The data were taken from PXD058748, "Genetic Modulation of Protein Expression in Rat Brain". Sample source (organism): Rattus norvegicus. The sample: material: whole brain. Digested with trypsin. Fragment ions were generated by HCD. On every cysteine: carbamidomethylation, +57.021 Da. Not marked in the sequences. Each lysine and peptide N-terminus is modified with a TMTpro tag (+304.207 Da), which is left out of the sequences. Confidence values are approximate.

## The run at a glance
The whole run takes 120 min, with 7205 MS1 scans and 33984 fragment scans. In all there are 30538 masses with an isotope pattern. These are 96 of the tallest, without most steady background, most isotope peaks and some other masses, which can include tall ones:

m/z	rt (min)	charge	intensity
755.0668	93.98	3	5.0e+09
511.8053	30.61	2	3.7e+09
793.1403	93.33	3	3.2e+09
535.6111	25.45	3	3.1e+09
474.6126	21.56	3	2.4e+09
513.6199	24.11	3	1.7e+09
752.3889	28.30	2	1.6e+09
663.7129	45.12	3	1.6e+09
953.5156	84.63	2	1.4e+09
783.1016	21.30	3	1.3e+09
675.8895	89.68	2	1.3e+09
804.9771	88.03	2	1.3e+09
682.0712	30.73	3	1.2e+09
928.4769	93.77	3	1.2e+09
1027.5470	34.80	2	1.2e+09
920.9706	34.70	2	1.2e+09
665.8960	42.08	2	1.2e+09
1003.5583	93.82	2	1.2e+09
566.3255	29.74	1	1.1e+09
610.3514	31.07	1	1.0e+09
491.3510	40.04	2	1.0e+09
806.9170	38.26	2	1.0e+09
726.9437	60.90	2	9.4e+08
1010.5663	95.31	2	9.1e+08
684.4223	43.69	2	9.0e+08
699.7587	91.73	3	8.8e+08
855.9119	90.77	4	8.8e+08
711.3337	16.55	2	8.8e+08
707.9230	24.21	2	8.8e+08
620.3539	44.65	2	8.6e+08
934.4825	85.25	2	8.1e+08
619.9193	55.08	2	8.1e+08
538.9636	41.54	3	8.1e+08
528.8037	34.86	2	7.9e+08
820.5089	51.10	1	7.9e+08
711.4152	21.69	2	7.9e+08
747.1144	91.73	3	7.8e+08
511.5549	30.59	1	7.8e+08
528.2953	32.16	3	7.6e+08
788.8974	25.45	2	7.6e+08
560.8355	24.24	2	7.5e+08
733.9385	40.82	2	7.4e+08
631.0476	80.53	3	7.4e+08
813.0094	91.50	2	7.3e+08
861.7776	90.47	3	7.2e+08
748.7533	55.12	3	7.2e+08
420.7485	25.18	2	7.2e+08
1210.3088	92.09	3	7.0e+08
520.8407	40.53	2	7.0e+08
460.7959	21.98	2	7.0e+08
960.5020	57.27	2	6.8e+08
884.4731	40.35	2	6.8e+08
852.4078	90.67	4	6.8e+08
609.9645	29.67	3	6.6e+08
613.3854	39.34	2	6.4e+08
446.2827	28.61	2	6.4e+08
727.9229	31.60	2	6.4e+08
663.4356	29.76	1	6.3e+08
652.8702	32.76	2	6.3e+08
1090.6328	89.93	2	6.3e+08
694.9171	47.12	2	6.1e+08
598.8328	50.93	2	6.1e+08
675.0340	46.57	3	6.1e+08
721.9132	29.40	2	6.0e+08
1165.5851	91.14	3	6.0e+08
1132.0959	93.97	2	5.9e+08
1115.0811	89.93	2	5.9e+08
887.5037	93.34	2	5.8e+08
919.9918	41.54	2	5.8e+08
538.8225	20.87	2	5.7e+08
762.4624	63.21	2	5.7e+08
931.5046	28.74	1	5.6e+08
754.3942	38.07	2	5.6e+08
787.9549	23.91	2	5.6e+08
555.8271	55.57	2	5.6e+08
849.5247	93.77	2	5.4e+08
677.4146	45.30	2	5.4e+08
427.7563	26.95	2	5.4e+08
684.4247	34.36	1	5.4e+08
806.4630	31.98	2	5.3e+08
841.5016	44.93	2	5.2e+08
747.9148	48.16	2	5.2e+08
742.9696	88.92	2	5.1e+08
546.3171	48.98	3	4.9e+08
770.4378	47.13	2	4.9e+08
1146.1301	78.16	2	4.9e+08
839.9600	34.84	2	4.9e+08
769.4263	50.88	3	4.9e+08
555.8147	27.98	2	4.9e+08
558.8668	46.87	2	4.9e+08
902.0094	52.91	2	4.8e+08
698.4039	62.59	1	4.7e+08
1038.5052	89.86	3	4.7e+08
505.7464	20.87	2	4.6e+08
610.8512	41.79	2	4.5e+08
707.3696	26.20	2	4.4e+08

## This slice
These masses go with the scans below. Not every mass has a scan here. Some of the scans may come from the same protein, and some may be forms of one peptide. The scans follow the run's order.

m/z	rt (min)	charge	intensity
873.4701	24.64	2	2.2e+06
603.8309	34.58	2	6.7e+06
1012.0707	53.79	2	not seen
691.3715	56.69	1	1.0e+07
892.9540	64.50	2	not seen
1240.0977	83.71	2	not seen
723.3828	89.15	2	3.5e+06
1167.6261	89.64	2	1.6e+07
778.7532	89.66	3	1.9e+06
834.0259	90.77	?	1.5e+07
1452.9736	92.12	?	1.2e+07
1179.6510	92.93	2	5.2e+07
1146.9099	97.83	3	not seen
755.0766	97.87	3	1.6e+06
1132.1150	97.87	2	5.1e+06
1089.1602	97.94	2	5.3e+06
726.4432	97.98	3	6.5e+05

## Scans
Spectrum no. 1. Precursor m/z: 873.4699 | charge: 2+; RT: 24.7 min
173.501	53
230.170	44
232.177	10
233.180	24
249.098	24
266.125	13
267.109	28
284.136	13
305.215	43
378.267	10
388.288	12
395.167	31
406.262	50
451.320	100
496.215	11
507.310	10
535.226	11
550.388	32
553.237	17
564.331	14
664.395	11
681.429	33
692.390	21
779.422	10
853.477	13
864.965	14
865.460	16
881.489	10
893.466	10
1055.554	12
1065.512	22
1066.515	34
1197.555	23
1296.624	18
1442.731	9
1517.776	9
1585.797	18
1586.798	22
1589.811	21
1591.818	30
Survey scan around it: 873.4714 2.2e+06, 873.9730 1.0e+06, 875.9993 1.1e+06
Top hit: TTGQSNGDMVK
Assignment confidence: 99%
Assignments: 451.320 -> y1, 406.262 -> b1, 305.215 -> cleaved tag, 681.429 -> y3, 550.388 -> y2, 1065.512 -> b8, 692.390 -> b4, 865.460 -> prec-17(2+)+i, 564.331 -> b3, 864.965 -> prec-17(2+), 853.477 -> y5, 664.395 -> a4, 507.310 -> b2, 893.466 -> b6, 378.267 -> a1, 779.422 -> b5

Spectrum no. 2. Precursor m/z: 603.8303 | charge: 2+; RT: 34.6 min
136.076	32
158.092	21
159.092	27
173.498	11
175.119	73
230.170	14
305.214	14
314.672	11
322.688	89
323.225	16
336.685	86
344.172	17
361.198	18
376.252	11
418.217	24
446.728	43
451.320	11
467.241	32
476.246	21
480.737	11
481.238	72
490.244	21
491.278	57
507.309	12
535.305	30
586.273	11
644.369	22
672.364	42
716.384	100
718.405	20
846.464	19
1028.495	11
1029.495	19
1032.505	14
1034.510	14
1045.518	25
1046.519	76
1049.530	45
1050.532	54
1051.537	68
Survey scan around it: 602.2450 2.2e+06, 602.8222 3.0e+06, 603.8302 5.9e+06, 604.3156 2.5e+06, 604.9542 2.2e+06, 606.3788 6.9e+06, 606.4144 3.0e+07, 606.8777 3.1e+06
Top hit: ADINQWR
Assignment confidence: 80%
Other possibilities: anything else [20%]
Assignments: 716.384 -> y5, 175.119 -> y1, 491.278 -> b2, 159.092 -> imm(W), 158.092 -> y1-17, 718.405 -> b4, 846.464 -> b5, 361.198 -> y2, 344.172 -> y2-17, 305.214 -> cleaved tag, 376.252 -> b1, 586.273 -> y4-17

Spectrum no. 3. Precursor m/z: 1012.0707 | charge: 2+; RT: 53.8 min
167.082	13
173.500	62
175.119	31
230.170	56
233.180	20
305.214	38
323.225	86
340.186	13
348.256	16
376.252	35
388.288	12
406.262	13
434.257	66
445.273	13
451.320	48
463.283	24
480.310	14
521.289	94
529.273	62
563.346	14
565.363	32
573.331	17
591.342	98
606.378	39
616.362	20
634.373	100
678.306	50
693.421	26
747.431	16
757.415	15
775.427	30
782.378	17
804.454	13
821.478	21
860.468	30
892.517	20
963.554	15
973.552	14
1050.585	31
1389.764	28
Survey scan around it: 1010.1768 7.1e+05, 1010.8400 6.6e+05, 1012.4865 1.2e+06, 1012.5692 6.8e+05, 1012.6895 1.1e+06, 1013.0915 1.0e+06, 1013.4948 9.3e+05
Top hit: ESLPELSAAQQNK
Assignment confidence: 99%
Assignments: 634.373 -> b3, 521.289 -> b2, 434.257 -> b1, 451.320 -> y1, 606.378 -> a3, 305.214 -> cleaved tag, 565.363 -> y2, 1050.585 -> y7, 860.468 -> b5, 1389.764 -> y10, 693.421 -> y3, 821.478 -> y4, 892.517 -> y5, 616.362 -> b3-18, 573.331 -> y8-18(2+), 963.554 -> y6, 973.552 -> b6, 406.262 -> a1, 804.454 -> y4-17, 340.186 -> int LPE

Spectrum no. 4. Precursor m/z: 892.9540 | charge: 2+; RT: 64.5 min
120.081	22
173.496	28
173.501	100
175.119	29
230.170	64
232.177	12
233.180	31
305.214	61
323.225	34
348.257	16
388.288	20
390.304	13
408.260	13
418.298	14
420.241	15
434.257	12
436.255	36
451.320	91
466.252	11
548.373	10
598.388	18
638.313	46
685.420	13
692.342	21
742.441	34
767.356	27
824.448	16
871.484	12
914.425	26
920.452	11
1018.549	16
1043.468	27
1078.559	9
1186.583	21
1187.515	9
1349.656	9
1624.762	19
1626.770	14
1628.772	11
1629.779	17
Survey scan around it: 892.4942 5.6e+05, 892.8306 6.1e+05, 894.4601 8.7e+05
Top hit: MSDEFEGSFK
Assignment confidence: 99%
Assignments: 451.320 -> y1, 305.214 -> cleaved tag, 638.313 -> b3, 436.255 -> b1, 742.441 -> y4, 767.356 -> b4, 1043.468 -> b6, 914.425 -> b5, 120.081 -> imm(F), 598.388 -> y2, 1018.549 -> y6, 408.260 -> a1, 685.420 -> y3, 871.484 -> y5, 1349.656 -> y9, 1187.515 -> b8

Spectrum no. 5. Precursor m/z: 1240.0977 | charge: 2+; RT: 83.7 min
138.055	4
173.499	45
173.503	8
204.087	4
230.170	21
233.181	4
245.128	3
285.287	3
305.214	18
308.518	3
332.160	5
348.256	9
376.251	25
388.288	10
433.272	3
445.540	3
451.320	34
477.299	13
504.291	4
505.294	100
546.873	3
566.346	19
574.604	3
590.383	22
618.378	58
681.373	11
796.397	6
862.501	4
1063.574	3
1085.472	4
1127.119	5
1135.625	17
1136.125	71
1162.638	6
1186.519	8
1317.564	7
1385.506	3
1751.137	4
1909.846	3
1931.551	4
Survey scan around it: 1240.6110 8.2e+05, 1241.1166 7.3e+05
Top hit: AEIPFSNVMTCEDDDK
Assignment confidence: 99%
Assignments: 505.294 -> b2, 618.378 -> b3, 451.320 -> y1, 376.251 -> b1, 590.383 -> a3, 566.346 -> y2, 305.214 -> cleaved tag, 477.299 -> a2, 681.373 -> y3, 348.256 -> a1, 1186.519 -> y7, 1317.564 -> y8, 1162.638 -> b8, 796.397 -> y4, 332.160 -> int PFS, 1085.472 -> y6, 862.501 -> b5, 1063.574 -> b7, 245.128 -> int PF

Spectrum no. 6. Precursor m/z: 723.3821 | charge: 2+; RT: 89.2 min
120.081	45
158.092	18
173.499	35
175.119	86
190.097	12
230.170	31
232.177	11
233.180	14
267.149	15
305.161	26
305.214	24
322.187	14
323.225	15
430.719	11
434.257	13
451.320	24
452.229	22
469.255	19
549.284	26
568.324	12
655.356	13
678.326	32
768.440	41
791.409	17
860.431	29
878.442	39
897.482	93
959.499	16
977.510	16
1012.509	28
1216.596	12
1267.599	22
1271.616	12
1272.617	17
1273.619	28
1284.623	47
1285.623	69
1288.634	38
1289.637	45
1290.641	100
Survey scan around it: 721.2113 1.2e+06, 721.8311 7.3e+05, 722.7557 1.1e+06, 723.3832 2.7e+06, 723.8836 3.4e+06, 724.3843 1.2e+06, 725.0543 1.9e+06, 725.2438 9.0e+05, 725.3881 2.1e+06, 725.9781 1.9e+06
Top hit: EDELSVFFR
Assignment confidence: 99%
Assignments: 897.482 -> y7, 175.119 -> y1, 120.081 -> imm(F), 768.440 -> y6, 878.442 -> b5, 678.326 -> b3, 860.431 -> b5-18, 1012.509 -> y8, 549.284 -> b2, 305.161 -> y2-17, 305.214 -> cleaved tag, 452.229 -> y3-17, 469.255 -> y3, 158.092 -> y1-17, 791.409 -> b4, 977.510 -> b6, 959.499 -> b6-18, 322.187 -> y2, 655.356 -> y5, 434.257 -> b1, 568.324 -> y4

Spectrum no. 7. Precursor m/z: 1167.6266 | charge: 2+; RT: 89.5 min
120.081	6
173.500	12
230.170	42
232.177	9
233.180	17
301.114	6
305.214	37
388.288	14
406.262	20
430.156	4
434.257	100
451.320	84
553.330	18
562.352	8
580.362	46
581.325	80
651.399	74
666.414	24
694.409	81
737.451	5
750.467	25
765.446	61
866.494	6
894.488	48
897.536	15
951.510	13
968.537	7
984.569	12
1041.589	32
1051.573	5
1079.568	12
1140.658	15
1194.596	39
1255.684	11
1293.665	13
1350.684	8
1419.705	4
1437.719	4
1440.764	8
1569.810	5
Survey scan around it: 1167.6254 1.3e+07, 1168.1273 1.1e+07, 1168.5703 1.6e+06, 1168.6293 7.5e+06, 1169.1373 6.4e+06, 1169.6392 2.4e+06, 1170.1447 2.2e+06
Top hit: EFLAEGQDVGSFVAEK
Assignment confidence: 99%
Assignments: 434.257 -> b1, 451.320 -> y1, 694.409 -> b3, 581.325 -> b2, 651.399 -> y3, 765.446 -> b4, 894.488 -> b5, 580.362 -> y2, 1194.596 -> b8, 305.214 -> cleaved tag, 1041.589 -> y7, 750.467 -> y4, 666.414 -> a3, 406.262 -> a1, 553.330 -> a2, 1140.658 -> y8, 897.536 -> y5, 951.510 -> b6, 1293.665 -> b9, 1079.568 -> b7, 984.569 -> y6, 1255.684 -> y9, 1440.764 -> y11, 562.352 -> y2-18, 1350.684 -> b10, 120.081 -> imm(F), 301.114 -> int GQD, 866.494 -> a5, 1051.573 -> a7, 737.451 -> a4, 1569.810 -> y12, 1419.705 -> b11-18, 430.156 -> int EGQD, 1437.719 -> b11

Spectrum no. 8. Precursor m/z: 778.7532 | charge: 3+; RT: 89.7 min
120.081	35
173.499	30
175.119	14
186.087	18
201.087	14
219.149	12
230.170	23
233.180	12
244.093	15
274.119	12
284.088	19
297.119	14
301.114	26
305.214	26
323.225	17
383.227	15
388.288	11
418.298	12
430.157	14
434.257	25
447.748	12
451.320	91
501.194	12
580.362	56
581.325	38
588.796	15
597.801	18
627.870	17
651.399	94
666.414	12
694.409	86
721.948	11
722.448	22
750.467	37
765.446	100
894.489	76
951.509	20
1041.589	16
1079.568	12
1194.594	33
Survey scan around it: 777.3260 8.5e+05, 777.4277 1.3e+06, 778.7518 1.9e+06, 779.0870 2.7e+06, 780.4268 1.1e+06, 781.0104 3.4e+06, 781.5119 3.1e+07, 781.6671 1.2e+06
The same neutral mass as scan 7, in a different charge state and at about the same time. Shared peaks include scan 7's b6, b7, b8, y1, y2, y3, y4 and y7.
Top hit: EFLAEGQDVGSFVAEK
Assignment confidence: 99%
Assignments: 765.446 -> b4, 651.399 -> y3, 451.320 -> y1, 694.409 -> b3, 894.489 -> b5, 580.362 -> y2, 581.325 -> b2, 750.467 -> y4, 120.081 -> imm(F), 1194.594 -> b8, 301.114 -> int GQD, 305.214 -> cleaved tag, 434.257 -> b1, 951.509 -> b6, 186.087 -> int GQ, 1041.589 -> y7, 244.093 -> int QD, 430.157 -> int EGQD, 201.087 -> int AE, 666.414 -> a3, 1079.568 -> b7

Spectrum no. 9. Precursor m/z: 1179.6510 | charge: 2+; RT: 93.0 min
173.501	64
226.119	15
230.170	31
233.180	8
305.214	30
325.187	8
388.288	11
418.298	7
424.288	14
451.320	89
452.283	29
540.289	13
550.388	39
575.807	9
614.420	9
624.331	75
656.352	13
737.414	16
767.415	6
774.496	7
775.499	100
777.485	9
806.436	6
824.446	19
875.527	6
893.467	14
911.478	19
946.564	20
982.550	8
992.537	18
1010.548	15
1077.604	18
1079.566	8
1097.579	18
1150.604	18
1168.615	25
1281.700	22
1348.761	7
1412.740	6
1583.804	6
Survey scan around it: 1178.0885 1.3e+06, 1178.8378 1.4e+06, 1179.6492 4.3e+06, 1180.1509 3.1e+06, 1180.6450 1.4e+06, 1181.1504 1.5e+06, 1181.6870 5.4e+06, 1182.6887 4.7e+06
Top hit: FGDLSSVSAIMGNPQVK
Assignment confidence: 99%
Assignments: 775.499 -> y4, 451.320 -> y1, 624.331 -> b3, 550.388 -> y2, 305.214 -> cleaved tag, 452.283 -> b1, 1168.615 -> b9, 1281.700 -> b10, 946.564 -> y6, 911.478 -> b6, 824.446 -> b5, 1150.604 -> b9-18, 1077.604 -> y7, 992.537 -> b7-18, 1097.579 -> b8, 737.414 -> b4, 1010.548 -> b7, 226.119 -> int PQ, 424.288 -> a1, 893.467 -> b6-18, 325.187 -> int PQV, 982.550 -> a7, 1079.566 -> b8-18, 1348.761 -> y10, 1583.804 -> b13, 806.436 -> b5-18, 1412.740 -> b11

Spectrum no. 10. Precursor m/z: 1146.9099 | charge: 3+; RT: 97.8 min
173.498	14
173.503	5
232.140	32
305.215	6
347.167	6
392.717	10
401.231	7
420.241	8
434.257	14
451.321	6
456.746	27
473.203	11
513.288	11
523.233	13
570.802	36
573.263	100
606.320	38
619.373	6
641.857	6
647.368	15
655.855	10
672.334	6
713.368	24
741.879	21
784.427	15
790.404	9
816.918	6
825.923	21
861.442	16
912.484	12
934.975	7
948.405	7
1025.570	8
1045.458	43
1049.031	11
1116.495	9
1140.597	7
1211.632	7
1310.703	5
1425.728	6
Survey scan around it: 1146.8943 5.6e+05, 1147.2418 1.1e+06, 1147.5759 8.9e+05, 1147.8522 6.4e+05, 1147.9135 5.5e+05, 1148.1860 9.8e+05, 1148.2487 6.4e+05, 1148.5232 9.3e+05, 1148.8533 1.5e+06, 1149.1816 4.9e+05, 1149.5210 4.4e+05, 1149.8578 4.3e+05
Top hit: DNLHQIDAVDGPAAFLDILAPPYDPEDGR
Assignment confidence: 99%
Assignments: 573.263 -> y5, 1045.458 -> y9, 606.320 -> b8(2+), 570.802 -> b7(2+), 232.140 -> y2, 456.746 -> b5(2+), 713.368 -> b10(2+), 825.923 -> b13(2+), 741.879 -> b11(2+), 861.442 -> b14(2+), 647.368 -> b3, 784.427 -> b4, 523.233 -> y9(2+), 912.484 -> b5, 513.288 -> b6(2+), 1049.031 -> b17(2+), 473.203 -> int PPYD, 655.855 -> b9(2+), 392.717 -> b4(2+), 1116.495 -> y10, 790.404 -> b12(2+), 1025.570 -> b6, 420.241 -> b1, 934.975 -> b15(2+), 1140.597 -> b7, 1211.632 -> b8, 948.405 -> y8, 1425.728 -> b10, 347.167 -> y3, 816.918 -> b13-18(2+), 305.215 -> cleaved tag, 619.373 -> a3, 1310.703 -> b9

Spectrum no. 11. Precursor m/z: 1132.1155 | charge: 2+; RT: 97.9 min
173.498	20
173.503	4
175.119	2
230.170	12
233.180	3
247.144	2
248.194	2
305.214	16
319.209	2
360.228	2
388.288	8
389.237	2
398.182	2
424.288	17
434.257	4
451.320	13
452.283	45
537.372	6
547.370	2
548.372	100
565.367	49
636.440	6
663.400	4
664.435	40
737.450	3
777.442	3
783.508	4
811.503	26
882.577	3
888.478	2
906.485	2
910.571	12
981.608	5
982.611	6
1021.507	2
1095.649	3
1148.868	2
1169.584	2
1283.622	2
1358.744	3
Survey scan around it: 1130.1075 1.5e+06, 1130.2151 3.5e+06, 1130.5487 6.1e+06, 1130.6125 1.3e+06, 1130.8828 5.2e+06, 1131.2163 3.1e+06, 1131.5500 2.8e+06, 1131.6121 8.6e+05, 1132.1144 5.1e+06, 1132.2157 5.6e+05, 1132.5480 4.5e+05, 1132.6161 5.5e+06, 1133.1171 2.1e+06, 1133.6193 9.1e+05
Top hit: FLVFVANFDENDPK
Assignment confidence: 99%
Assignments: 548.372 -> y2, 565.367 -> b2, 452.283 -> b1, 664.435 -> b3, 811.503 -> b4, 424.288 -> a1, 305.214 -> cleaved tag, 451.320 -> y1, 910.571 -> b5, 636.440 -> a3, 537.372 -> a2, 982.611 -> b6+i, 981.608 -> b6, 783.508 -> a4, 663.400 -> y3, 882.577 -> a5, 1095.649 -> b7, 777.442 -> y4, 906.485 -> y5, 360.228 -> int LVF, 247.144 -> int VF, 1021.507 -> y6, 888.478 -> y5-18

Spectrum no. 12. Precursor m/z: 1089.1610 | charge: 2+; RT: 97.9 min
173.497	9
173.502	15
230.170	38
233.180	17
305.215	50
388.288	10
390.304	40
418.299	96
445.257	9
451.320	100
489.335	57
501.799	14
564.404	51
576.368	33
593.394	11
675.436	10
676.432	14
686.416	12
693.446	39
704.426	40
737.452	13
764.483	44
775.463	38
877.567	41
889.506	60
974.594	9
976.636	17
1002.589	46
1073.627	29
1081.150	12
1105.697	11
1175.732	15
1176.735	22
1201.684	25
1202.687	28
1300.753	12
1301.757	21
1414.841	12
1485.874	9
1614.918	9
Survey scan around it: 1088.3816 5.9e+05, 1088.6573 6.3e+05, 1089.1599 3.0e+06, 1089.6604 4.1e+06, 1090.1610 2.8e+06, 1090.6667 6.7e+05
Top hit: LASQANIAQVLAELK
Assignment confidence: 99%
Assignments: 451.320 -> y1, 418.299 -> b1, 889.506 -> b6, 489.335 -> b2, 564.404 -> y2, 305.215 -> cleaved tag, 1002.589 -> b7, 764.483 -> y4, 877.567 -> y5, 704.426 -> b4, 390.304 -> a1, 693.446 -> y3, 775.463 -> b5, 576.368 -> b3, 1073.627 -> b8, 1202.687 -> b9+i, 1201.684 -> b9, 1176.735 -> y8+i, 976.636 -> y6, 1175.732 -> y8, 676.432 -> a4, 737.452 -> y11(2+), 686.416 -> b4-18, 1300.753 -> b10, 675.436 -> y3-18, 974.594 -> a7

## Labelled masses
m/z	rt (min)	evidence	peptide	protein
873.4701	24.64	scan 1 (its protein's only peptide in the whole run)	TTGQSNGDMVK	Map7 (rests on one peptide)
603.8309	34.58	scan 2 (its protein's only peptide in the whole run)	ADINQWR (uncertain)	Nt5e, if the peptide is right (rests on one peptide)
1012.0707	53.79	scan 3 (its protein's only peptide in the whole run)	ESLPELSAAQQNK	Cops7b (rests on one peptide)
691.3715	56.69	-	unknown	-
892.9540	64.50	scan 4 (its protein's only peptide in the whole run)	MSDEFEGSFK	Bad (rests on one peptide)
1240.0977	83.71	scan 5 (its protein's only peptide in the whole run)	AEIPFSNVMTCEDDDK	Adcy1 (rests on one peptide)
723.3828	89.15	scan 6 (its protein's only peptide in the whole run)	EDELSVFFR	Mindy1 (rests on one peptide)
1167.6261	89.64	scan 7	EFLAEGQDVGSFVAEK	Eif4g1
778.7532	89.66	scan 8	EFLAEGQDVGSFVAEK	Eif4g1
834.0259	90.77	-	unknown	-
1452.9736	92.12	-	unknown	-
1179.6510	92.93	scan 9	FGDLSSVSAIMGNPQVK	a variant or close relative of Hemoglobin subunit beta-2 (P11517)
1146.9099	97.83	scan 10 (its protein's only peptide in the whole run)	DNLHQIDAVDGPAAFLDILAPPYDPEDGR	Ado (rests on one peptide)
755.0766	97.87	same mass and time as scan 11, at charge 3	FLVFVANFDENDPK	Gdi1
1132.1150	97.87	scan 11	FLVFVANFDENDPK	Gdi1
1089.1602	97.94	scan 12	LASQANIAQVLAELK	Ap2b1 (or a close relative)
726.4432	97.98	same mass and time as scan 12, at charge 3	LASQANIAQVLAELK	Ap2b1 (or a close relative)